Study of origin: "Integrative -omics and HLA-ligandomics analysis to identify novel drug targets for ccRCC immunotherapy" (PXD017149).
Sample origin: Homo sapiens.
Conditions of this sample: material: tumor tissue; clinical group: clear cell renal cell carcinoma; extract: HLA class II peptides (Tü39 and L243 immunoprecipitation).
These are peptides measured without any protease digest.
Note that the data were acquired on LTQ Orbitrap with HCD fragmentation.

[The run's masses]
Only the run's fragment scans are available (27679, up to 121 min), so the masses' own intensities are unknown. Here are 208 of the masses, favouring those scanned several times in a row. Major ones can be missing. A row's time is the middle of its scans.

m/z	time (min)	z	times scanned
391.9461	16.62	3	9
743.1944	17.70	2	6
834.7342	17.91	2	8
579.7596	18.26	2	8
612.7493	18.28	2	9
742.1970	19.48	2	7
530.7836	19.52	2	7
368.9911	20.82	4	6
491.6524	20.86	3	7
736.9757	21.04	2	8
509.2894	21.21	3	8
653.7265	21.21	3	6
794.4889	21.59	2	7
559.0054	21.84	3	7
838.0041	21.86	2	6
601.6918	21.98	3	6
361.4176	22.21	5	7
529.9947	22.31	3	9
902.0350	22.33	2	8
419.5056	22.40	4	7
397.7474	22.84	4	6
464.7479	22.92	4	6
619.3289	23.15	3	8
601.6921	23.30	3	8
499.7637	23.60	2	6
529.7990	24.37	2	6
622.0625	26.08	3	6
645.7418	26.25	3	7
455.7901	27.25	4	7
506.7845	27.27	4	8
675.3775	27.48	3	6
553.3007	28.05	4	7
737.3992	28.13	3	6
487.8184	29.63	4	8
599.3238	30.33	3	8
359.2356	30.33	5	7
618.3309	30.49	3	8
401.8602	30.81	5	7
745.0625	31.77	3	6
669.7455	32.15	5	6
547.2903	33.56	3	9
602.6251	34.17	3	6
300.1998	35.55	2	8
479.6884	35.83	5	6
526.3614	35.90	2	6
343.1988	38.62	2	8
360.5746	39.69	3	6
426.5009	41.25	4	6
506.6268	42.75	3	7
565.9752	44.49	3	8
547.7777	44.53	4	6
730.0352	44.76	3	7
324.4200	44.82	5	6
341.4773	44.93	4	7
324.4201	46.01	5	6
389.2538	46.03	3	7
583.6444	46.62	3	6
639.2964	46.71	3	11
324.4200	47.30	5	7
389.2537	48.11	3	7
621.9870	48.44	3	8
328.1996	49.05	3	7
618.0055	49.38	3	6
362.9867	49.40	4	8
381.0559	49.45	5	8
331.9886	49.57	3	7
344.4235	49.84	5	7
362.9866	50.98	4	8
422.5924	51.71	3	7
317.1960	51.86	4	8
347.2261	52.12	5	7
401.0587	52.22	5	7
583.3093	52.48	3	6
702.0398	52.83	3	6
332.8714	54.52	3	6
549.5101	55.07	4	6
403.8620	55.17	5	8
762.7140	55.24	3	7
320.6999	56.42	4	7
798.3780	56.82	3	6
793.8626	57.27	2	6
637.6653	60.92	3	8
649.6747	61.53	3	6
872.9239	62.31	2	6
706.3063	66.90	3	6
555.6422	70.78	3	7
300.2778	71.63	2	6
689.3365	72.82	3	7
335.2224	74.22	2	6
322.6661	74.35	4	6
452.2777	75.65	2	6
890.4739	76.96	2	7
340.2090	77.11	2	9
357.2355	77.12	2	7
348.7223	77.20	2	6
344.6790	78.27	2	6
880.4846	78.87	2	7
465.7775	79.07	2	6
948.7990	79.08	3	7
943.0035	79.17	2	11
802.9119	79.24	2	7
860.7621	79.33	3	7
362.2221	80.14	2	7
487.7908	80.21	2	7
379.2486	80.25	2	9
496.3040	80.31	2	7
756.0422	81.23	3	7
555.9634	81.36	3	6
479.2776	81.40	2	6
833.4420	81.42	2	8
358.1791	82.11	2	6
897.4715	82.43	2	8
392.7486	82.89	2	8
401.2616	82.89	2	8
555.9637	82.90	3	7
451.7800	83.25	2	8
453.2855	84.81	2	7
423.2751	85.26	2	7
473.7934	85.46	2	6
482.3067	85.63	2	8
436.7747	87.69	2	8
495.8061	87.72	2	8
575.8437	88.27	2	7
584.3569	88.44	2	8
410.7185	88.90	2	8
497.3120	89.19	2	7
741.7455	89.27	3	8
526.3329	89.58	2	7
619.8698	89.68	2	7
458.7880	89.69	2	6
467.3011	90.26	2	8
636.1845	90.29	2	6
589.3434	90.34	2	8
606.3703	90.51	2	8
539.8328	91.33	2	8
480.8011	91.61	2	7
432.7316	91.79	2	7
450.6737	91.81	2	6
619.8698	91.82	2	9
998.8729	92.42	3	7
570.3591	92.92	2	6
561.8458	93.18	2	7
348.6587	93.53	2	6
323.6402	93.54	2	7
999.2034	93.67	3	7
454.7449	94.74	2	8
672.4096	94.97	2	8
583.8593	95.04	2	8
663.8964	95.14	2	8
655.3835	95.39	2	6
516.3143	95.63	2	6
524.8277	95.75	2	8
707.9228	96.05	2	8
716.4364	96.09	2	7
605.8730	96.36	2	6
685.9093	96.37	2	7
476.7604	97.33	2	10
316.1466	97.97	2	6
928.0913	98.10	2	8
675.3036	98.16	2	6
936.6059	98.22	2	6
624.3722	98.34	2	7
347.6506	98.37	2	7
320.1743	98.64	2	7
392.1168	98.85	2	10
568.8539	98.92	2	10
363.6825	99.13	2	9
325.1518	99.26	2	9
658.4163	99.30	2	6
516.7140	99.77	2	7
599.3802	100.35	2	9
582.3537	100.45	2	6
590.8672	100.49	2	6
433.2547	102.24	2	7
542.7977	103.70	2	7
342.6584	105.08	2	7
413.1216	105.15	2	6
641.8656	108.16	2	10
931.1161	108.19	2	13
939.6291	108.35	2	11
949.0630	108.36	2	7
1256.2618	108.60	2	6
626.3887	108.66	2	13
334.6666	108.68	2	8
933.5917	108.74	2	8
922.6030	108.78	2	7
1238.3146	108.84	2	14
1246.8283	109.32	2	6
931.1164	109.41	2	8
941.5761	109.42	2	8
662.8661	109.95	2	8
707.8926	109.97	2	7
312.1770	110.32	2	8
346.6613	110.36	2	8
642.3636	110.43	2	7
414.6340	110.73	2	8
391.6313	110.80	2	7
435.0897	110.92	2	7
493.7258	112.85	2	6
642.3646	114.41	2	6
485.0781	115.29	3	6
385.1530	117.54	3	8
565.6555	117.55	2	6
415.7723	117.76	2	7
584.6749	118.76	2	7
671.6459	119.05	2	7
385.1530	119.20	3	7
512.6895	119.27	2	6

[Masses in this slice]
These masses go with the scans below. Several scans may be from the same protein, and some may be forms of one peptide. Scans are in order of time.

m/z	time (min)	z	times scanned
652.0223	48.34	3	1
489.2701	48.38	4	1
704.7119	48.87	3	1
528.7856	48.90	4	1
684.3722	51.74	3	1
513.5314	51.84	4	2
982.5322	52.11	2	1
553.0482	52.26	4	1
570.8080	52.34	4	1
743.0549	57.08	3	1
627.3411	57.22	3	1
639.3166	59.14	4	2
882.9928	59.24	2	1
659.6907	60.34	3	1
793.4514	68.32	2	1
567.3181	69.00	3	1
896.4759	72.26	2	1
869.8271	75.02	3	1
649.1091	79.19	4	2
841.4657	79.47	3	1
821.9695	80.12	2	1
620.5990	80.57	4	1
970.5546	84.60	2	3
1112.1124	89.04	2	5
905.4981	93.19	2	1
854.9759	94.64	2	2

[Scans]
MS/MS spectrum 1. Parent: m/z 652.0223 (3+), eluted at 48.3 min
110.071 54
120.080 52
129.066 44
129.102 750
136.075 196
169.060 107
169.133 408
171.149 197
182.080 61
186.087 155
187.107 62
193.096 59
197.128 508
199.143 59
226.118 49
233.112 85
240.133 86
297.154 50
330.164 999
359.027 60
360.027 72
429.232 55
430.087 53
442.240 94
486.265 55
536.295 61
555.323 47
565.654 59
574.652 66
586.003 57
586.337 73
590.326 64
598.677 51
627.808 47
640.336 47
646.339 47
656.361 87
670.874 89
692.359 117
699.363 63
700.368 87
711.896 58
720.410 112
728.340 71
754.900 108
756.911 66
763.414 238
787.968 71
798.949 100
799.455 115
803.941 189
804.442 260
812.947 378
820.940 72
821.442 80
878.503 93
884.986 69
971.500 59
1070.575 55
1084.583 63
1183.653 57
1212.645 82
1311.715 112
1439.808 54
Marked peaks:
233.112: y2 +VD
330.164: y3 +P
429.232: y4 +V
700.368: y12++
756.911: y13++ +I
820.940: y14++ +Q
884.986: y15++ +K
590.326: y15+++
186.087: b2 +GQ
442.240: b4 +KQ
555.323: b5 +I
699.363: b12++
763.414: b13++ +K
812.947: b14++ +V
169.060: b2-NH3
297.154: b3-NH3
754.900: b13-NH3++
803.941: b14-H2O++
646.339: precursor-NH3+++
169.133: internal VP-CO
197.128: internal VP
804.442: b14-H2O++ 13C
821.442: y14++ 13C
Top candidate: GQKQIWRIEGSNKVPVD
Certainty: almost certain
Other possibilities: none close
Protein: Gelsolin (GSN, P06396)

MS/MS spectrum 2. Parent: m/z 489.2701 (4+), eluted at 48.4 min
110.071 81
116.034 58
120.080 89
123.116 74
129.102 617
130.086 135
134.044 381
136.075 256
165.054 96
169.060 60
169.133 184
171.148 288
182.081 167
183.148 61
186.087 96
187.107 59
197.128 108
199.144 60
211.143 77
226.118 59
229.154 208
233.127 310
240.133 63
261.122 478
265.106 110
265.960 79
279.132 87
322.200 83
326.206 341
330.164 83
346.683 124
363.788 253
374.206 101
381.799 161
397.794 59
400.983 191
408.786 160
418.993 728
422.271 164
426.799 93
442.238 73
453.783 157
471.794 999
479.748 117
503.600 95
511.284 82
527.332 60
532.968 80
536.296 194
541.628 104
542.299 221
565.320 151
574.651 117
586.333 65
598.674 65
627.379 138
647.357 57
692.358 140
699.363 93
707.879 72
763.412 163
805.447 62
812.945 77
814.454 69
Same neutral mass as scan 1, in a different charge state and at about the same time. The peaks in common include that scan's b2, b4, b12++, b13++, b14++ and y3.
Marked peaks:
134.044: y1 +D
330.164: y3 +PV
186.087: b2 +GQ
442.238: b4 +KQ
699.363: b12++
763.412: b13++ +K
812.945: b14++ +V
542.299: b14+++
574.651: b15+++ +P
116.034: y1-H2O
169.060: b2-NH3
Top candidate: GQKQIWRIEGSNKVPVD
Certainty: highly likely
Other possibilities: none close
Protein: Gelsolin (GSN, P06396)

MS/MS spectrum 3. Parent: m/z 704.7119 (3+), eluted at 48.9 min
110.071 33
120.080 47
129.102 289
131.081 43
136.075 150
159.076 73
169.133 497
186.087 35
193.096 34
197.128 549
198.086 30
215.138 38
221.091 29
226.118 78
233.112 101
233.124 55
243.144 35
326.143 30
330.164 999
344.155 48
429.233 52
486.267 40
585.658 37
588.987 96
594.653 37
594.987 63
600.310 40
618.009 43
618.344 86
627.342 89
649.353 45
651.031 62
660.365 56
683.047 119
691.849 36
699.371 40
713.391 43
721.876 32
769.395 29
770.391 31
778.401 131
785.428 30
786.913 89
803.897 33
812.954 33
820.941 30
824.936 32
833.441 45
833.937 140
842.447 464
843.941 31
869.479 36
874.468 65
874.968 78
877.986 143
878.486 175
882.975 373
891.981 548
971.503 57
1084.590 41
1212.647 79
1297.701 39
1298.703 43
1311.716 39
Compared with scan 2, this peptide measures about 158.06 Da heavier. Shared peaks include scan 2's y3. Moved by the same mass, divided by the ion's charge: that scan's b2 to 344.155 (b4 here), b4 to 600.310 (b6 here), b12++ to 778.401 (b14++ here), b13++ to 842.447 (b15++ here), b14++ to 891.981 (b16++ here).
Marked peaks:
233.112: y2 +VD
330.164: y3 +P
429.233: y4 +V
820.941: y14++
159.076: b2 +GT
344.155: b4 +GQ
600.310: b6 +KQ
713.391: b7 +I
1297.701: b11
649.353: b11++
778.401: b14++ +GSN
842.447: b15++ +K
891.981: b16++ +V
691.849: y12-NH3++
198.086: b3-H2O
326.143: b4-H2O
769.395: b14-H2O++
833.441: b15-H2O++
833.937: b15-NH3++
882.975: b16-H2O++
131.081: a2
169.133: internal VP-CO
186.087: internal GQ
197.128: internal VP
243.144: internal NK
1298.703: b11 13C
Top candidate: GTGQKQIWRIEGSNKVPVD
Certainty: almost certain
Other possibilities: none close
Protein: Gelsolin (GSN, P06396)

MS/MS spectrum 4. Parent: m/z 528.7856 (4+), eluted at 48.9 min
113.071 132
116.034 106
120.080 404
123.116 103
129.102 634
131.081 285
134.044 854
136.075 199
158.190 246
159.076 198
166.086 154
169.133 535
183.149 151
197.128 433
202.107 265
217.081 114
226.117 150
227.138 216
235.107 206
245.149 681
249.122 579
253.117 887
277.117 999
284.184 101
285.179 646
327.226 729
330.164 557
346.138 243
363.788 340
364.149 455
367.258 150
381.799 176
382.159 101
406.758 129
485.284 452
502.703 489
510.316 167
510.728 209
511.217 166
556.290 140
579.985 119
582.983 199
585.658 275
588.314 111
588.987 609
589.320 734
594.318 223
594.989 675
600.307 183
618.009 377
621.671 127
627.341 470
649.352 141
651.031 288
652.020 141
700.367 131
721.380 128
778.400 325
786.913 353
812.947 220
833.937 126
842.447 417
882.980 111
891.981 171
Same neutral mass as scan 3, in a different charge state and at about the same time. The peaks in common include that scan's b2, b6, b11++, b14++, b15++, b16++ and y3.
Marked peaks:
134.044: y1 +D
330.164: y3 +PV
700.367: y12++
652.020: y17+++
159.076: b2 +GT
600.307: b6
649.352: b11++
721.380: b13++ +GS
778.400: b14++ +N
842.447: b15++ +K
891.981: b16++ +V
594.989: b16+++
627.341: b17+++ +P
116.034: y1-H2O
833.937: b15-NH3++
882.980: b16-H2O++
131.081: a2
Top candidate: GTGQKQIWRIEGSNKVPVD
Certainty: almost certain
Other possibilities: none close
Protein: Gelsolin (GSN, P06396)

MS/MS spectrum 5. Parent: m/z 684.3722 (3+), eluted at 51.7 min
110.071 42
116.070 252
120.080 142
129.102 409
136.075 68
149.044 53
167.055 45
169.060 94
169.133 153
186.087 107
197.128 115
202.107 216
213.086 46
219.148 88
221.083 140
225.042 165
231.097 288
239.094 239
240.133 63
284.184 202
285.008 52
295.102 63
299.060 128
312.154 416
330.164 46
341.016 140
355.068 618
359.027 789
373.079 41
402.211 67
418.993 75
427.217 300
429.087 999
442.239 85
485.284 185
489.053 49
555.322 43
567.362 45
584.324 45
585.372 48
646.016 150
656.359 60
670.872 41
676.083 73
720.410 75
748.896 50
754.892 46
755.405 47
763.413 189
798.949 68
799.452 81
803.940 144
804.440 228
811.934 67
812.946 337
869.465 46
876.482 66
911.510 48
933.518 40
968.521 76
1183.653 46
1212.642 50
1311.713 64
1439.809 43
Relative to scan 2, this peptide measures about 97.04 Da heavier. The peaks in common include scan 2's b2, b4, b13++ and b14++. Shifted by that mass: scan 2's y3 to 427.217 (y4 here).
Marked peaks:
116.070: y1 +P
231.097: y2 +D
330.164: y3 +V
427.217: y4 +P
748.896: y13++
869.465: y15++ +QI
933.518: y16++ +K
186.087: b2 +GQ
442.239: b4 +KQ
555.322: b5 +I
763.413: b13++
812.946: b14++ +V
968.521: b17++ +PVD
213.086: y2-H2O
312.154: y3-H2O
169.060: b2-NH3
754.892: b13-NH3++
803.940: b14-H2O++
804.440: b14-NH3++
584.324: internal QIWR
Top candidate: GQKQIWRIEGSNKVPVDP
Certainty: almost certain
Other possibilities: none close
Protein: Gelsolin (GSN, P06396)

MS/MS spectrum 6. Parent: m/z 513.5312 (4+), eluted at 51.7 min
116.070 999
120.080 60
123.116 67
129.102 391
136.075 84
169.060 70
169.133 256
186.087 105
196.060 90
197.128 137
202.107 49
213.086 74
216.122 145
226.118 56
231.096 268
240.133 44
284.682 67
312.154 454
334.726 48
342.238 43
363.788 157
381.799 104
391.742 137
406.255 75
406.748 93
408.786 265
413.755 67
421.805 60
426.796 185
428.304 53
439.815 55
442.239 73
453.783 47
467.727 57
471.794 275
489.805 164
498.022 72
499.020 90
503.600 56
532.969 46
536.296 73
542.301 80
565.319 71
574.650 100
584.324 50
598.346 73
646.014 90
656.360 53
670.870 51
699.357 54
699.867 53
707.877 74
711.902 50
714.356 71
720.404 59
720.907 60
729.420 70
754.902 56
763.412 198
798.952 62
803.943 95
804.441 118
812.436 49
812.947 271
The same neutral mass as scan 5, in a different charge state and at about the same time. Recurring here: that scan's b2, b4, b13++, b14++, y1 and y2.
Marked peaks:
116.070: y1 +P
231.096: y2 +D
186.087: b2 +GQ
442.239: b4 +KQ
763.412: b13++
812.947: b14++ +V
542.301: b14+++
574.650: b15+++ +P
646.014: b17+++ +VD
213.086: y2-H2O
312.154: y3-H2O
169.060: b2-NH3
754.902: b13-NH3++
803.943: b14-H2O++
169.133: internal VP-CO
197.128: internal VP
584.324: internal QIWR
804.441: b14-H2O++ 13C
Top candidate: GQKQIWRIEGSNKVPVDP
Certainty: highly likely
Other possibilities: none close
Protein: Gelsolin (GSN, P06396)

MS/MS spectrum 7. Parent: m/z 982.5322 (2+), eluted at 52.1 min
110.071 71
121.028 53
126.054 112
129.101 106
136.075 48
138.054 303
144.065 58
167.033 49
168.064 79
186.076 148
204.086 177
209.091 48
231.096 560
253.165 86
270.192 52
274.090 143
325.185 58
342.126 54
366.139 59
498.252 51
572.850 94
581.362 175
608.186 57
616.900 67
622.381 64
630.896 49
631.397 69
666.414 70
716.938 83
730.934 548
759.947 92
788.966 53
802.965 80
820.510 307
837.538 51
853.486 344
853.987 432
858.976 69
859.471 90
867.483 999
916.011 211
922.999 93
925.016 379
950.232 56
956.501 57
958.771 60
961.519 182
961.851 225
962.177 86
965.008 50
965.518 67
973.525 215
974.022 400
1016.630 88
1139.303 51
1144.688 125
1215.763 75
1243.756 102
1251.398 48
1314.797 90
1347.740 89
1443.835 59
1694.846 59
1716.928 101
Marked peaks:
231.096: y2 +PD
270.192: b2 +LR
837.538: b7
581.362: b10++ +PVQ
630.896: b11++ +V
666.414: b12++ +A
730.934: b13++ +E
802.965: b15++ +GS
867.483: b16++ +E
916.011: b17++ +P
342.126: y3-H2O
253.165: b2-NH3
820.510: b7-NH3
1016.630: b9-NH3
1144.688: b10-NH3
572.850: b10-NH3++
1243.756: b11-NH3
622.381: b11-NH3++
1314.797: b12-NH3
1443.835: b13-NH3
1716.928: b16-NH3
858.976: b16-NH3++
973.525: precursor-H2O++
974.022: precursor-NH3++
325.185: internal QPV
631.397: b11++ 13C
859.471: b16-NH3++ 13C
Top candidate: LRVLRAQPVQVAEGSEPD
Certainty: almost certain
Other possibilities: none close
Protein: Gelsolin (GSN, P06396)

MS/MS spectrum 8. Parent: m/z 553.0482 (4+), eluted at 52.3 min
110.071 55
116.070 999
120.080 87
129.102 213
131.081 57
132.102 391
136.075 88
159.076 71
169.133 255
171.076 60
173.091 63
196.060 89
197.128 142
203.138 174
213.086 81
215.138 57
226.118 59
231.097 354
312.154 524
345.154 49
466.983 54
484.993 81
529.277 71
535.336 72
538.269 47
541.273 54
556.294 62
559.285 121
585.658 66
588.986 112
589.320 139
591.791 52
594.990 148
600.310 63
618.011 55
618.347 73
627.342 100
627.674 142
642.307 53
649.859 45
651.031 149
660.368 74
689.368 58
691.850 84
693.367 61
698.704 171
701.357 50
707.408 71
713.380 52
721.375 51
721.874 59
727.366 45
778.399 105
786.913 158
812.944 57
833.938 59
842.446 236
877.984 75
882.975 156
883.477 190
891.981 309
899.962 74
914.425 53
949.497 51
Compared with scan 3, this peptide measures about 97.05 Da heavier. Recurring here: scan 3's b2, b6, b14++, b15++ and b16++.
Marked peaks:
116.070: y1 +P
231.097: y2 +D
159.076: b2 +GT
600.310: b6
721.375: b13++
778.399: b14++ +N
842.446: b15++ +K
891.981: b16++ +V
594.990: b16+++
627.342: b17+++ +P
660.368: b18+++ +V
698.704: b19+++ +D
213.086: y2-H2O
312.154: y3-H2O
833.938: b15-NH3++
882.975: b16-H2O++
883.477: b16-NH3++
131.081: a2
169.133: internal VP-CO
197.128: internal VP
627.674: b17+++ 13C
721.874: b13++ 13C
Top candidate: GTGQKQIWRIEGSNKVPVDP
Certainty: almost certain
Other possibilities: none close
Protein: Gelsolin (GSN, P06396)

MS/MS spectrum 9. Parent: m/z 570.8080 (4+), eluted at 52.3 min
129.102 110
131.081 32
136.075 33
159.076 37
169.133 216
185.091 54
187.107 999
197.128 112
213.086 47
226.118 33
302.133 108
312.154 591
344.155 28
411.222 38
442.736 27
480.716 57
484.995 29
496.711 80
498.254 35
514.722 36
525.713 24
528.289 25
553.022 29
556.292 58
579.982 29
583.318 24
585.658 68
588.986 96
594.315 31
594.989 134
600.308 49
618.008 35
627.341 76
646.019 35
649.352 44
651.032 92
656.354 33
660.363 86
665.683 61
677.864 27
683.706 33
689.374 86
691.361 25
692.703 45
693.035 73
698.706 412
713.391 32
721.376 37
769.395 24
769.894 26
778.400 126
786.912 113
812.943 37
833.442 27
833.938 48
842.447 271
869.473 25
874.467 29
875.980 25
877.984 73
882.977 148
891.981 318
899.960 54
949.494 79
Relative to scan 8, this peptide measures about 71.04 Da heavier. The peaks in common include scan 8's b13++, b14++, b15++, b16++, b16+++, b17+++, b18+++ and b19+++. Moved by the same mass: scan 8's y1 to 187.107 (y2 here), y2 to 302.133 (y3 here).
Marked peaks:
187.107: y2 +PA
302.133: y3 +D
498.254: y5 +PV
159.076: b2 +GT
344.155: b4 +GQ
600.308: b6 +KQ
713.391: b7 +I
528.289: b9++ +WR
649.352: b11++ +IE
677.864: b12++ +G
721.376: b13++ +S
778.400: b14++ +N
842.447: b15++ +K
891.981: b16++ +V
594.989: b16+++
627.341: b17+++ +P
660.363: b18+++ +V
698.706: b19+++ +D
769.395: b14-H2O++
769.894: b14-NH3++
833.442: b15-H2O++
833.938: b15-NH3++
882.977: b16-H2O++
131.081: a2
169.133: internal VP-CO
185.091: internal DP-CO
197.128: internal VP
213.086: internal DP
312.154: internal PVD
411.222: internal VPVD
Top candidate: GTGQKQIWRIEGSNKVPVDPA
Certainty: almost certain
Other possibilities: none close
Protein: Gelsolin (GSN, P06396)

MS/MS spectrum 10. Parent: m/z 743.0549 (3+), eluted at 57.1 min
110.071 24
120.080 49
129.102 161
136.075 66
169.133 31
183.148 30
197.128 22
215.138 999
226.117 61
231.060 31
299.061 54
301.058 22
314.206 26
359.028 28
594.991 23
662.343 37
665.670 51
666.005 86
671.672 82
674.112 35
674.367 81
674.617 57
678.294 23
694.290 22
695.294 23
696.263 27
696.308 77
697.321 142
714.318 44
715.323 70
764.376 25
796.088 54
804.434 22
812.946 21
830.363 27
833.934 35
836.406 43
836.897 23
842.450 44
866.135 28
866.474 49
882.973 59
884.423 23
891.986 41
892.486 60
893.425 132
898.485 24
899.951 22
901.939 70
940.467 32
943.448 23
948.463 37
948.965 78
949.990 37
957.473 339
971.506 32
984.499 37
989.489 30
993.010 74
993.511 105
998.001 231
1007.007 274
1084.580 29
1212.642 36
Marked peaks:
215.138: y2 +PV
314.206: y3 +V
231.060: b2 +DD
830.363: b8
943.448: b9 +I
764.376: b13++
836.406: b15++ +GS
893.425: b16++ +N
957.473: b17++ +K
1007.007: b18++ +V
197.128: y2-H2O
884.423: b16-H2O++
948.463: b17-H2O++
948.965: b17-NH3++
998.001: b18-H2O++
Top candidate: DDGTGQKQIWRIEGSNKVPV
Certainty: highly likely
Other possibilities: none close
Protein: Gelsolin (GSN, P06396)

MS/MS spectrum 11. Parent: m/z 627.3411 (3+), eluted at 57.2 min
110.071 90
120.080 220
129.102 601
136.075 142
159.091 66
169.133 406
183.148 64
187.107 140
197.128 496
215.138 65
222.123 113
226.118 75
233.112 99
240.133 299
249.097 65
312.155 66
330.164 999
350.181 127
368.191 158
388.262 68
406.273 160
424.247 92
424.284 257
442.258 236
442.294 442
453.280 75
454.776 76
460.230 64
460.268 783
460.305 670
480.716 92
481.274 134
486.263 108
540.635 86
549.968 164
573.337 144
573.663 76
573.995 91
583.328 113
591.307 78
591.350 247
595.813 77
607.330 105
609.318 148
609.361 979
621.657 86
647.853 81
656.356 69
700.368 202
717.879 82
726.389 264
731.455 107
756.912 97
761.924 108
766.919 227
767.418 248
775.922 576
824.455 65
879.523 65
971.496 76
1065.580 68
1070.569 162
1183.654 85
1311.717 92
Relative to scan 1, the neutral mass is about 74.04 Da lighter. Shared peaks include scan 1's y2, y3, y12++ and y13++. Moved by the same mass, divided by the ion's charge: that scan's b4 to 368.191 (b3 here), b5 to 481.274 (b4 here), b13++ to 726.389 (b12++ here), b14++ to 775.922 (b13++ here).
Marked peaks:
233.112: y2 +VD
330.164: y3 +P
607.330: y11++
700.368: y12++ +W
756.912: y13++ +I
240.133: b2 +[Gln->pyro-Glu]-QK
368.191: b3 +Q
481.274: b4 +I
1065.580: b8
726.389: b12++
775.922: b13++ +V
824.455: b14++ +P
312.155: y3-H2O
222.123: b2-H2O
350.181: b3-H2O
717.879: b12-NH3++
766.919: b13-H2O++
453.280: a4
621.657: precursor-NH3+++
159.091: imm. W
767.418: b13-H2O++ 13C
Top candidate: [Gln->pyro-Glu]-QKQIWRIEGSNKVPVD
Certainty: almost certain
Other possibilities: none close
Protein: Gelsolin (GSN, P06396)

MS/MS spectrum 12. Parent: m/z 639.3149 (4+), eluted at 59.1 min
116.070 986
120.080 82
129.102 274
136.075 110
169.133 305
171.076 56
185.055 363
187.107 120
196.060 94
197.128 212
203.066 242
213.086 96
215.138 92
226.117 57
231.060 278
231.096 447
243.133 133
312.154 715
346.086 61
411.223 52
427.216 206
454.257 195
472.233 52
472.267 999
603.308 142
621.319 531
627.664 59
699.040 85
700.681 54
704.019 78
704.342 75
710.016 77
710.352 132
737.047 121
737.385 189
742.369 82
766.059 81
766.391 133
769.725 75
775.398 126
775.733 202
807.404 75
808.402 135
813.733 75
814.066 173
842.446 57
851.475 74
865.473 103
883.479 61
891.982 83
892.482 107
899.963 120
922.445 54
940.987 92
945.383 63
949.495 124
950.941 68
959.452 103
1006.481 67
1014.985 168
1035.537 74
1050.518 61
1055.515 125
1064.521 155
Against scan 8, this peptide measures about 345.07 Da heavier. The peaks in common include scan 8's y1 and y2. Shifted by that mass, divided by the ion's charge: that scan's b6 to 945.383 (b9 here), b14++ to 950.941 (b17++ here), b15++ to 1014.985 (b18++ here), b16++ to 1064.521 (b19++ here), b16+++ to 710.016 (b19+++ here).
Marked peaks:
116.070: y1 +P
231.096: y2 +D
427.216: y4 +PV
231.060: b2 +DD
346.086: b3 +D
945.383: b9
950.941: b17++
1014.985: b18++ +K
1064.521: b19++ +V
710.016: b19+++
742.369: b20+++ +P
813.733: b22+++ +VD
213.086: y2-H2O
312.154: y3-H2O
1006.481: b18-NH3++
1055.515: b19-H2O++
203.066: a2
411.223: internal VPVD
710.352: b19+++ 13C
814.066: b22+++ 13C
Top candidate: DDDGTGQKQIWRIEGSNKVPVDP
Certainty: highly likely
Other possibilities: none close
Protein: Gelsolin (GSN, P06396)

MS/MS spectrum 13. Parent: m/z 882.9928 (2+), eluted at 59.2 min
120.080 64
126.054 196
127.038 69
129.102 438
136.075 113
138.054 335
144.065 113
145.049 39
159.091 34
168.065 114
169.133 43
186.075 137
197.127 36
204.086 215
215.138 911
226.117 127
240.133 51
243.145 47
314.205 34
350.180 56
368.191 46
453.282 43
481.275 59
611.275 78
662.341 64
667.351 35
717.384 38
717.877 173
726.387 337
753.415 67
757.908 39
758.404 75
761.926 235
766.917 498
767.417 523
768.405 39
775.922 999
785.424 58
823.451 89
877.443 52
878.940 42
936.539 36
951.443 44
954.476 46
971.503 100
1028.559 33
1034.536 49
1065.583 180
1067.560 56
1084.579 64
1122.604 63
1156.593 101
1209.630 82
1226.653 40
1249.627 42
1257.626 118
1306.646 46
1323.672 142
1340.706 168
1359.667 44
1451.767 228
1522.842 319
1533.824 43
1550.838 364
Against scan 11, the neutral mass is about 115.03 Da lighter. Shared peaks include that scan's b2, b3, b4, b8, b12++ and b13++. Moved by the same mass: scan 11's y3 to 215.138 (y2 here).
Marked peaks:
215.138: y2 +PV
314.205: y3 +V
240.133: b2 +[Gln->pyro-Glu]-QK
368.191: b3 +Q
481.275: b4 +I
667.351: b5 +W
823.451: b6 +R
936.539: b7 +I
1065.583: b8 +E
1122.604: b9 +G
1209.630: b10 +S
1323.672: b11 +N
662.341: b11++
1451.767: b12 +K
726.387: b12++
1550.838: b13 +V
775.922: b13++
197.127: y2-H2O
350.180: b3-H2O
1306.646: b11-NH3
717.384: b12-H2O++
717.877: b12-NH3++
766.917: b13-H2O++
453.282: a4
1522.842: a13
243.145: internal NK
159.091: imm. W
767.417: b13-H2O++ 13C
Top candidate: [Gln->pyro-Glu]-QKQIWRIEGSNKVPV
Certainty: almost certain
Other possibilities: none close
Protein: Gelsolin (GSN, P06396)

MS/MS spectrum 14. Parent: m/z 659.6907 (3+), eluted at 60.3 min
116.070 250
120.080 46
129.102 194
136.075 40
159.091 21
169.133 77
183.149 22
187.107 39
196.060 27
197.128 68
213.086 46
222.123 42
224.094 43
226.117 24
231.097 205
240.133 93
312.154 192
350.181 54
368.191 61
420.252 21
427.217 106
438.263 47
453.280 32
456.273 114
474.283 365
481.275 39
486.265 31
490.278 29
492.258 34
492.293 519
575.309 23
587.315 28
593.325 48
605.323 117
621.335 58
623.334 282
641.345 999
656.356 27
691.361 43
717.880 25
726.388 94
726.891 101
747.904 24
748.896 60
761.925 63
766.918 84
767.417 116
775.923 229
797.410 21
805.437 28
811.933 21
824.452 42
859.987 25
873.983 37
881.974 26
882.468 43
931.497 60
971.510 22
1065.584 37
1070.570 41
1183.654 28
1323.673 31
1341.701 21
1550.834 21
Compared with scan 11, this peptide measures about 97.05 Da heavier. The peaks in common include that scan's b2, b3, b4, b8, b12++, b13++ and b14++. Shifted by that mass, divided by the ion's charge: scan 11's y3 to 427.217 (y4 here), y12++ to 748.896 (y13++ here), y13++ to 805.437 (y14++ here).
Marked peaks:
116.070: y1 +P
231.097: y2 +D
427.217: y4 +PV
748.896: y13++
805.437: y14++ +I
240.133: b2 +[Gln->pyro-Glu]-QK
368.191: b3 +Q
481.275: b4 +I
1065.584: b8
605.323: b10++ +GS
1323.673: b11 +N
726.388: b12++ +K
1550.834: b13 +V
775.923: b13++
824.452: b14++ +P
873.983: b15++ +V
931.497: b16++ +D
213.086: y2-H2O
312.154: y3-H2O
222.123: b2-H2O
350.181: b3-H2O
717.880: b12-NH3++
766.918: b13-H2O++
453.280: a4
456.273: internal IWR
159.091: imm. W
726.891: b12++ 13C
767.417: b13-H2O++ 13C
Top candidate: [Gln->pyro-Glu]-QKQIWRIEGSNKVPVDP
Certainty: almost certain
Other possibilities: none close
Protein: Gelsolin (GSN, P06396)

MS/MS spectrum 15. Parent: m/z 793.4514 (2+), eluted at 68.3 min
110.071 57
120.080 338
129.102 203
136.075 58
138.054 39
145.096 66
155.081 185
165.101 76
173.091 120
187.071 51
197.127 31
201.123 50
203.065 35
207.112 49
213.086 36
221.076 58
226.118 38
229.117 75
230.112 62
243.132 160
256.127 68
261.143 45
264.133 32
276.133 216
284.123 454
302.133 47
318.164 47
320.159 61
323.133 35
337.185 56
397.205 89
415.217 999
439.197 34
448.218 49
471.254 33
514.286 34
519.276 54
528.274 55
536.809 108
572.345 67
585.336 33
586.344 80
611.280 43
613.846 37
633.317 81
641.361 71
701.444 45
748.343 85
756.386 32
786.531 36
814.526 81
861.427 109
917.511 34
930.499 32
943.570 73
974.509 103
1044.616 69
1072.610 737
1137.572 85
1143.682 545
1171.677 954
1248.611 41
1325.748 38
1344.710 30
Marked peaks:
261.143: y2 +EL
318.164: y3 +G
415.217: y4 +P
514.286: y5 +V
1344.710: y12
701.444: b6
814.526: b7 +I
943.570: b8 +E
1072.610: b9 +E
536.809: b9++
1171.677: b10 +V
586.344: b10++
1325.748: b12 +PG
243.132: y2-H2O
397.205: y4-H2O
786.531: a7
1044.616: a9
1143.682: a10
155.081: internal PG
187.071: internal GE
197.127: internal VP
201.123: internal EV-CO
229.117: internal EV
284.123: internal PGE
120.080: imm. F
Top candidate: KIGRFVIEEVPGEL
Certainty: almost certain
Other possibilities: none close
Protein: Gelsolin (GSN, P06396)

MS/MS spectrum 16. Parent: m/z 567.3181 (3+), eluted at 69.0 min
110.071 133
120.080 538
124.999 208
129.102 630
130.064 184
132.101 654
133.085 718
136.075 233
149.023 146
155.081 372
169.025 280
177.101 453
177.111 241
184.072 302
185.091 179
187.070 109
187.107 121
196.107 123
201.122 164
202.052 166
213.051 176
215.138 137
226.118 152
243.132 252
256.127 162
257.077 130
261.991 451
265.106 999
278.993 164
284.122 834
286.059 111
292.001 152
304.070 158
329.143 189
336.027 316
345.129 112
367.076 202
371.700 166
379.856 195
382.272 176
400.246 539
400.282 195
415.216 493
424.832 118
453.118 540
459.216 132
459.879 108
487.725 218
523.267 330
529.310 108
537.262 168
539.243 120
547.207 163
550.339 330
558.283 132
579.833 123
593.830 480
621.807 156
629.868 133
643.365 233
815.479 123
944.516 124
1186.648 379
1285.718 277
Against scan 15, the neutral mass is about 114.04 Da heavier. Recurring here: scan 15's y4. Moved by the same mass, divided by the ion's charge: scan 15's b6 to 815.479 (b7 here), b9 to 1186.648 (b10 here), b9++ to 593.830 (b10++ here), b10 to 1285.718 (b11 here), b10++ to 643.365 (b11++ here).
Marked peaks:
132.101: y1 +L
415.216: y4 +PGE
815.479: b7
529.310: b9++ +IE
1186.648: b10 +E
593.830: b10++
1285.718: b11 +V
643.365: b11++
243.132: y2-H2O
226.118: b2-NH3
284.122: internal PGE
120.080: imm. F
Top candidate: NKIGRFVIEEVPGEL
Certainty: highly likely
Other possibilities: none close
Protein: Gelsolin (GSN, P06396)

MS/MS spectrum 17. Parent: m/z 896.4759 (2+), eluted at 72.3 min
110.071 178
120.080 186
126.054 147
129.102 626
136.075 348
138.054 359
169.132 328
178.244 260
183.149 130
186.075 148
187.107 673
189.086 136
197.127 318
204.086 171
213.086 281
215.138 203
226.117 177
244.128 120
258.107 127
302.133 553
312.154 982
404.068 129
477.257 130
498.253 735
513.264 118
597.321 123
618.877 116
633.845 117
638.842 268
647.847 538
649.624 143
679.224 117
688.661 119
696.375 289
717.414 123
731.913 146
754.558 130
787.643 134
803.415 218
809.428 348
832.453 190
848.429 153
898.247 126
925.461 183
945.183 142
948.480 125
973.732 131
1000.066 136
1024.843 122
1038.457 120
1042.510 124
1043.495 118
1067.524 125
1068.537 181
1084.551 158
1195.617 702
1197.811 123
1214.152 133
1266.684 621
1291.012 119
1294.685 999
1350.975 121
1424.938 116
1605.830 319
Relative to scan 9, the neutral mass is about 488.27 Da lighter. Recurring here: that scan's y2, y3 and y5. Moved by the same mass, divided by the ion's charge: that scan's b16++ to 647.847 (b11++ here).
Marked peaks:
187.107: y2 +PA
302.133: y3 +D
498.253: y5 +PV
597.321: y6 +V
809.428: b6
1067.524: b9 +GSN
1195.617: b10 +K
1294.685: b11 +V
647.847: b11++
696.375: b12++ +P
1605.830: b14 +VD
803.415: b14++
638.842: b11-H2O++
197.127: a2
1266.684: a11
213.086: internal DP
312.154: internal PVD
Top candidate: [Gln->pyro-Glu]-QIWRIEGSNKVPVDPA
Certainty: highly likely
Other possibilities: none close
Protein: Gelsolin (GSN, P06396)

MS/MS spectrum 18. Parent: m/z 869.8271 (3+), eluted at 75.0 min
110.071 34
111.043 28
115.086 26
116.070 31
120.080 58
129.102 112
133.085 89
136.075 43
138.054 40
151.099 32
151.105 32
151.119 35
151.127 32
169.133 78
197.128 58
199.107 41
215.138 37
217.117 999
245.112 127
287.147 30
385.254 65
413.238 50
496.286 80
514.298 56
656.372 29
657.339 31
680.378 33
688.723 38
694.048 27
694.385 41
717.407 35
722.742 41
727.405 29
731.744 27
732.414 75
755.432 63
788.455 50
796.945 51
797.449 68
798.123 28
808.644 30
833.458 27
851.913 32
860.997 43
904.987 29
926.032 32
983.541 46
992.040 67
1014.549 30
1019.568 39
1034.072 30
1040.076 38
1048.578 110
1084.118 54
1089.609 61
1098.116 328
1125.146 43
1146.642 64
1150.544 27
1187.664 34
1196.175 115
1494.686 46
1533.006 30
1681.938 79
Marked peaks:
217.117: y2 +PT
413.238: y4 +PV
385.254: b4
514.298: b5 +E
796.945: b14++
860.997: b15++ +K
992.040: b17++ +FD
1048.578: b18++ +L
1098.116: b19++ +V
1146.642: b20++ +P
1196.175: b21++ +V
199.107: y2-H2O
1681.938: y14-NH3
120.080: b3-H2O++
496.286: b5-H2O
1040.076: b18-NH3++
1089.609: b19-NH3++
1187.664: b21-NH3++
169.133: internal VP-CO
197.128: internal VP
797.449: b14++ 13C
Top candidate: KAGKEPGLQIWRVEKFDLVPVPT
Certainty: highly likely
Other possibilities: none close
Protein: Gelsolin (GSN, P06396)

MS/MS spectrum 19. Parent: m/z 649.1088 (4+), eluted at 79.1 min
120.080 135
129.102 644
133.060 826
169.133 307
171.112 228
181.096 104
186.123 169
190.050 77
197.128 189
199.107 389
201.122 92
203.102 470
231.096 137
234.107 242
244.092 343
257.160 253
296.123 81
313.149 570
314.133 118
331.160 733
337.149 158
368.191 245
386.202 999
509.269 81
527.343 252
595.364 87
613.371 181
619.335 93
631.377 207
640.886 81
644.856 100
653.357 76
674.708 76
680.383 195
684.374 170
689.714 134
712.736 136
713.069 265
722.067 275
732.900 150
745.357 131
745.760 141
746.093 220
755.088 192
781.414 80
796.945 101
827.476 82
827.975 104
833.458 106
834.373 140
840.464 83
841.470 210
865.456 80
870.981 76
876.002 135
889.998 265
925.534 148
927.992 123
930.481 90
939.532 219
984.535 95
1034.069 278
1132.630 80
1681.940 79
Marked peaks:
133.060: y1 +N
234.107: y2 +T
331.160: y3 +P
257.160: b3 +AGK
386.202: b4 +E
653.357: b7 +PGL
781.414: b8 +Q
732.900: b13++
796.945: b14++ +K
927.992: b16++ +FD
984.535: b17++ +L
1034.069: b18++ +V
689.714: b18+++
722.067: b19+++ +P
755.088: b20+++ +V
313.149: y3-H2O
314.133: y3-NH3
509.269: y5-H2O
120.080: b3-H2O++
368.191: b4-H2O
644.856: precursor-NH3++++
169.133: internal VP-CO
171.112: internal GL
181.096: internal PT-H2O
186.123: internal GK
197.128: internal VP
199.107: internal PT
Top candidate: AGKEPGLQIWRVEKFDLVPVPTN
Certainty: almost certain
Other possibilities: none close
Protein: Gelsolin (GSN, P06396)

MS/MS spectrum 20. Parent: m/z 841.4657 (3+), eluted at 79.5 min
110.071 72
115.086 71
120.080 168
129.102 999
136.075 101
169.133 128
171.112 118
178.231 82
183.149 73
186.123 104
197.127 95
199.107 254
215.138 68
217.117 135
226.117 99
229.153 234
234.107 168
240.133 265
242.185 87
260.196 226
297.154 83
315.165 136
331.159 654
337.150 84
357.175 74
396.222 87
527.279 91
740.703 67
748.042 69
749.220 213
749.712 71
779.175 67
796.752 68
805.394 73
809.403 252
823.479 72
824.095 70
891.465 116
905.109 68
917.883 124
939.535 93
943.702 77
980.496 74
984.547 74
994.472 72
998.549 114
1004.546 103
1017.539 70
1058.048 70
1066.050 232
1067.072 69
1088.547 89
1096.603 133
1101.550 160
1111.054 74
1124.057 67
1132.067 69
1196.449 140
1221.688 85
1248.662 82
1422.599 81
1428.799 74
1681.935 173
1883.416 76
Relative to scan 19, the neutral mass is about 71.03 Da lighter. Shared peaks include scan 19's y2 and y3. Moved by the same mass, divided by the ion's charge: scan 19's b3 to 186.123 (b2 here), b4 to 315.165 (b3 here), b18++ to 998.549 (b17++ here).
Marked peaks:
234.107: y2 +TN
331.159: y3 +P
527.279: y5 +PV
186.123: b2 +GK
315.165: b3 +E
998.549: b17++
1096.603: b19++ +PV
297.154: b3-H2O
226.117: b5-H2O++
396.222: internal PGLQ
120.080: imm. F
Top candidate: GKEPGLQIWRVEKFDLVPVPTN
Certainty: highly likely
Other possibilities: none close
Protein: Gelsolin (GSN, P06396)

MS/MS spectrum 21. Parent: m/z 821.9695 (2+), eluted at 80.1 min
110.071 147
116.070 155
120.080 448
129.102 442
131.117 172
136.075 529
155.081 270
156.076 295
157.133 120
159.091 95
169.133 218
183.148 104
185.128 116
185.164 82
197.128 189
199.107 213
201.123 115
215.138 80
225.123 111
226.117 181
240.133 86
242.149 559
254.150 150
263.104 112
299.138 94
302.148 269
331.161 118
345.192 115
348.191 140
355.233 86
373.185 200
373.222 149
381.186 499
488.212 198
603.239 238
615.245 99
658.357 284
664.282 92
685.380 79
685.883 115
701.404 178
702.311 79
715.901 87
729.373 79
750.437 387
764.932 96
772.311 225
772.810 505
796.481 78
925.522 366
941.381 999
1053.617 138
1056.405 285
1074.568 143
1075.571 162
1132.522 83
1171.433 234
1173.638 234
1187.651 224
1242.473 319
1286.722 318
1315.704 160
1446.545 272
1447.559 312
Marked peaks:
116.070: y1 +P
215.138: y2 +V
242.149: b2 +LQ
355.233: b3 +I
796.481: b6 +WRV
925.522: b7 +E
1053.617: b8 +K
1315.704: b10 +FD
658.357: b10++
197.128: y2-H2O
225.123: b2-NH3
120.080: imm. F
159.091: imm. W
Top candidate: LQIWRVEKFDLVP
Certainty: almost certain
Other possibilities: none close
Protein: Gelsolin (GSN, P06396)

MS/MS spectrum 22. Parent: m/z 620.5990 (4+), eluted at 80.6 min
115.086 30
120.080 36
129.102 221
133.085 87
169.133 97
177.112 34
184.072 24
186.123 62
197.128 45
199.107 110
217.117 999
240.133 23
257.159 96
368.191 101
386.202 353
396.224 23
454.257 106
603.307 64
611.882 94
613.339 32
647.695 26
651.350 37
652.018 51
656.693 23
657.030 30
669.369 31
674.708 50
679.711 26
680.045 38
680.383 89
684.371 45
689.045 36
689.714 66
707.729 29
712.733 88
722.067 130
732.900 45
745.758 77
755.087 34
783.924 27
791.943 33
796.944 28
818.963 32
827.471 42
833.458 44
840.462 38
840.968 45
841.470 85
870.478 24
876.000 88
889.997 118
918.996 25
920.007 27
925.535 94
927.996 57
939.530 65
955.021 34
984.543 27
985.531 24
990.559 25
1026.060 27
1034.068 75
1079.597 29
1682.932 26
Relative to scan 19, the neutral mass is about 114.04 Da lighter. The peaks in common include that scan's b13++, b14++, b16++, b17++, b18++, b18+++, b19+++ and b20+++. Shifted by that mass: scan 19's y3 to 217.117 (y2 here).
Marked peaks:
217.117: y2 +PT
257.159: b3 +AGK
386.202: b4 +E
732.900: b13++
796.944: b14++ +K
870.478: b15++ +F
927.996: b16++ +D
984.543: b17++ +L
656.693: b17+++
1034.068: b18++ +V
689.714: b18+++
722.067: b19+++ +P
755.087: b20+++ +V
199.107: y2-H2O
613.339: y11-H2O++
840.968: y14-H2O++
841.470: y14-NH3++
240.133: b3-NH3
120.080: b3-H2O++
368.191: b4-H2O
918.996: b16-H2O++
169.133: internal VP-CO
186.123: internal GK
197.128: internal VP
396.224: internal PGLQ
657.030: b17+++ 13C
Top candidate: AGKEPGLQIWRVEKFDLVPVPT
Certainty: highly likely
Other possibilities: none close
Protein: Gelsolin (GSN, P06396)

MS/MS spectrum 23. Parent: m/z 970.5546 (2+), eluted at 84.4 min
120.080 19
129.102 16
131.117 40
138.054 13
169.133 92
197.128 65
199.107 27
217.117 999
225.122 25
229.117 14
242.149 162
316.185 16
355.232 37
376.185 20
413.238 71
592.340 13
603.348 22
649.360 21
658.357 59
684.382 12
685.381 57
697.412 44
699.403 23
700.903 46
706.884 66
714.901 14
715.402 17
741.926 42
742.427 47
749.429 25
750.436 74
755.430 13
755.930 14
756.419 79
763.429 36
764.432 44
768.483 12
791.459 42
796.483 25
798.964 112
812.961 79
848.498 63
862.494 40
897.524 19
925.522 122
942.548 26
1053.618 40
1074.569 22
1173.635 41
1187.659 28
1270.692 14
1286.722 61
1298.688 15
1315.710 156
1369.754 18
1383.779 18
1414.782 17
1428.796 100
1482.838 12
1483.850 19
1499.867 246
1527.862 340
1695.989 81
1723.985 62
Relative to scan 21, this peptide measures about 297.17 Da heavier. The peaks in common include that scan's b2, b3, b6, b7, b8, b10 and b10++. Shifted by that mass: that scan's y1 to 413.238 (y4 here).
Marked peaks:
217.117: y2 +PT
316.185: y3 +V
413.238: y4 +P
242.149: b2 +LQ
355.232: b3 +I
697.412: b5 +WR
796.483: b6 +V
925.522: b7 +E
1053.618: b8 +K
1315.710: b10 +FD
658.357: b10++
1428.796: b11 +L
714.901: b11++
1527.862: b12 +V
764.432: b12++
812.961: b13++ +P
1723.985: b14 +V
862.494: b14++
199.107: y2-H2O
225.122: b2-NH3
1298.688: b10-NH3
649.360: b10-H2O++
755.430: b12-H2O++
768.483: a6
897.524: a7
1499.867: a12
1695.989: a14
169.133: internal VP-CO
197.128: internal VP
229.117: internal VE
376.185: internal FDL
120.080: imm. F
715.402: b11++ 13C
755.930: b12-H2O++ 13C
Top candidate: LQIWRVEKFDLVPVPT
Certainty: almost certain
Other possibilities: none close
Protein: Gelsolin (GSN, P06396)

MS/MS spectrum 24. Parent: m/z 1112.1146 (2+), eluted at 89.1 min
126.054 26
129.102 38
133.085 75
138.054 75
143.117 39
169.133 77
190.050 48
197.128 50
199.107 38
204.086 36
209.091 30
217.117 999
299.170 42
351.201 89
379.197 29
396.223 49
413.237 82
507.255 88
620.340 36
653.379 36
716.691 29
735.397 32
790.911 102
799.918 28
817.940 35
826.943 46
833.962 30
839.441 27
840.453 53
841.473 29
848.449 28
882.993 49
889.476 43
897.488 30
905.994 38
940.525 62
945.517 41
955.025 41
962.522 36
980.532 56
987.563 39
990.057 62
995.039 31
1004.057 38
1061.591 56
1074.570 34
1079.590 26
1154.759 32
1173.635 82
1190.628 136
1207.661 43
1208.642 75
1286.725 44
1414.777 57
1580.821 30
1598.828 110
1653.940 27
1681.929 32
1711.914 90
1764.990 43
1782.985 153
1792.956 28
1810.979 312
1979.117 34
Relative to scan 22, this peptide measures about 256.15 Da lighter. Recurring here: scan 22's y2. Shifted by that mass, divided by the ion's charge: scan 22's b16++ to 799.918 (b13++ here), b18++ to 905.994 (b15++ here).
Marked peaks:
217.117: y2 +PT
413.237: y4 +PV
980.532: b8
1079.590: b9 +V
1208.642: b10 +E
1598.828: b13 +KFD
799.918: b13++
1711.914: b14 +L
1810.979: b15 +V
905.994: b15++
1004.057: b17++ +PV
1681.929: y14-NH3
841.473: y14-NH3++
1979.117: y17-H2O
990.057: y17-H2O++
209.091: b2-H2O
379.197: b4-H2O
507.255: b5-H2O
620.340: b6-H2O
962.522: b8-H2O
1061.591: b9-H2O
1190.628: b10-H2O
1580.821: b13-H2O
790.911: b13-H2O++
1792.956: b15-H2O
897.488: b15-NH3++
945.517: b16-H2O++
995.039: b17-H2O++
199.107: a2
1782.985: a15
169.133: internal VP-CO
197.128: internal VP
299.170: internal GLQ
396.223: internal PGLQ
Top candidate: EPGLQIWRVEKFDLVPVPT
Certainty: highly likely
Other possibilities: none close
Protein: Gelsolin (GSN, P06396)

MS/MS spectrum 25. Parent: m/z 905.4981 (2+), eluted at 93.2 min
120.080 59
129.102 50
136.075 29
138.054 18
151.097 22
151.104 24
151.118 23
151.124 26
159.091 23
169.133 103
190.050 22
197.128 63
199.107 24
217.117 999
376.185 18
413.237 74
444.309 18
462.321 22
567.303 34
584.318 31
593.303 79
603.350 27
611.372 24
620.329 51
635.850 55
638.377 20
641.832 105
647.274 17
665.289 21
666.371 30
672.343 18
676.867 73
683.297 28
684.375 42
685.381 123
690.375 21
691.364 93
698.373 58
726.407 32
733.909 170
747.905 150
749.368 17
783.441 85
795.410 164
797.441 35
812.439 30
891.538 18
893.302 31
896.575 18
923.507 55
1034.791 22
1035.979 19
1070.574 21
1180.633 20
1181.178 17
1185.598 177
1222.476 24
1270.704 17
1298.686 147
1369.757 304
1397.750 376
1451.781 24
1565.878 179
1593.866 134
Against scan 23, the neutral mass is about 130.11 Da lighter. Recurring here: scan 23's y2 and y4. Shifted by that mass: that scan's b5 to 567.303 (b4 here), b6 to 666.371 (b5 here), b7 to 795.410 (b6 here), b8 to 923.507 (b7 here), b10 to 1185.598 (b9 here).
Marked peaks:
217.117: y2 +PT
413.237: y4 +PV
567.303: b4
666.371: b5 +V
795.410: b6 +E
923.507: b7 +K
1070.574: b8 +F
1185.598: b9 +D
593.303: b9++
1298.686: b10 +L
1397.750: b11 +V
747.905: b12++ +P
1593.866: b13 +V
797.441: b13++
199.107: y2-H2O
690.375: b11-H2O++
197.128: a2
638.377: a5
1369.757: a11
1565.878: a13
376.185: internal FDL
120.080: imm. F
159.091: imm. W
Top candidate: [Gln->pyro-Glu]-QIWRVEKFDLVPVPT
Certainty: almost certain
Other possibilities: none close
Protein: Gelsolin (GSN, P06396)

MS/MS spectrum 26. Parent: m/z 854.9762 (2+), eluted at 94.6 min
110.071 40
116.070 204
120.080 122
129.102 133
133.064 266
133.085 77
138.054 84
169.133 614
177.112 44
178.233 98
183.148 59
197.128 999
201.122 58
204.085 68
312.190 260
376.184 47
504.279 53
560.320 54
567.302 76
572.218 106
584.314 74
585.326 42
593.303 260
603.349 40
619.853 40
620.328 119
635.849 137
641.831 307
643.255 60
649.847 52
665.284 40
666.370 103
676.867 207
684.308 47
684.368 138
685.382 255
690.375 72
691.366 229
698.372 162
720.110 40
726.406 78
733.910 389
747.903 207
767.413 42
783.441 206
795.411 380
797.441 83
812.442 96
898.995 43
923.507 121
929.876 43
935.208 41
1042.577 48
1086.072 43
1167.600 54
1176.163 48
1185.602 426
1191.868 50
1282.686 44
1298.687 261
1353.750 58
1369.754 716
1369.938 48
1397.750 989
Compared with scan 25, this peptide measures about 101.04 Da lighter. Recurring here: that scan's b6, b7, b9, b9++, b10, b11, b12++ and b13++. Moved by the same mass: scan 25's y2 to 116.070 (y1 here), y4 to 312.190 (y3 here).
Marked peaks:
116.070: y1 +P
312.190: y3 +PV
567.302: b4
666.370: b5 +V
795.411: b6 +E
923.507: b7 +K
1185.602: b9 +FD
593.303: b9++
1298.687: b10 +L
649.847: b10++
1397.750: b11 +V
747.903: b12++ +P
797.441: b13++ +V
733.910: y12-H2O++
1167.600: b9-H2O
690.375: b11-H2O++
197.128: a2
767.413: a6
1369.754: a11
376.184: internal FDL
504.279: internal VEKF
120.080: imm. F
Top candidate: [Gln->pyro-Glu]-QIWRVEKFDLVPVP
Certainty: almost certain
Other possibilities: none close
Protein: Gelsolin (GSN, P06396)

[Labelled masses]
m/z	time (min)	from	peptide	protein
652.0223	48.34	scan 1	GQKQIWRIEGSNKVPVD	GSN
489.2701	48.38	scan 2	GQKQIWRIEGSNKVPVD	GSN
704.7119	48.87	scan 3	GTGQKQIWRIEGSNKVPVD	GSN
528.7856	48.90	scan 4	GTGQKQIWRIEGSNKVPVD	GSN
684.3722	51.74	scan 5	GQKQIWRIEGSNKVPVDP	GSN
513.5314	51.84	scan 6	GQKQIWRIEGSNKVPVDP	GSN
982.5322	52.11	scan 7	LRVLRAQPVQVAEGSEPD	GSN
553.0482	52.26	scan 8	GTGQKQIWRIEGSNKVPVDP	GSN
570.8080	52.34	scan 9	GTGQKQIWRIEGSNKVPVDPA	GSN
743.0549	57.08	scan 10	DDGTGQKQIWRIEGSNKVPV	GSN
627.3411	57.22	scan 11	[Gln->pyro-Glu]-QKQIWRIEGSNKVPVD	GSN
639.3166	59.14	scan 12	DDDGTGQKQIWRIEGSNKVPVDP	GSN
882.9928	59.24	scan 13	[Gln->pyro-Glu]-QKQIWRIEGSNKVPV	GSN
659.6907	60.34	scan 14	[Gln->pyro-Glu]-QKQIWRIEGSNKVPVDP	GSN
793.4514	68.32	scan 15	KIGRFVIEEVPGEL	GSN
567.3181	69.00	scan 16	NKIGRFVIEEVPGEL	GSN
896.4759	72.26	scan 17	[Gln->pyro-Glu]-QIWRIEGSNKVPVDPA	GSN
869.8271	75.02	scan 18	KAGKEPGLQIWRVEKFDLVPVPT	GSN
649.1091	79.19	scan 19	AGKEPGLQIWRVEKFDLVPVPTN	GSN
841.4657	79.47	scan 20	GKEPGLQIWRVEKFDLVPVPTN	GSN
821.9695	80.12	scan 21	LQIWRVEKFDLVP	GSN
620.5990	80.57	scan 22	AGKEPGLQIWRVEKFDLVPVPT	GSN
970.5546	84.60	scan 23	LQIWRVEKFDLVPVPT	GSN
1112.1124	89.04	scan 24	EPGLQIWRVEKFDLVPVPT	GSN
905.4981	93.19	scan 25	[Gln->pyro-Glu]-QIWRVEKFDLVPVPT	GSN
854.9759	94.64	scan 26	[Gln->pyro-Glu]-QIWRVEKFDLVPVP	GSN

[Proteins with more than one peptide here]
- Scans 1, 2, 3, 4, 5, 6, 7, 8, 9, 10, 11, 12, 13, 14, 15, 16, 17, 18, 19, 20, 21, 22, 23, 24, 25 and 26: 23 peptides of Gelsolin (GSN, P06396). These scans cover residues 61-84, 440-463, 622-639 and 674-688 of its 782 residues.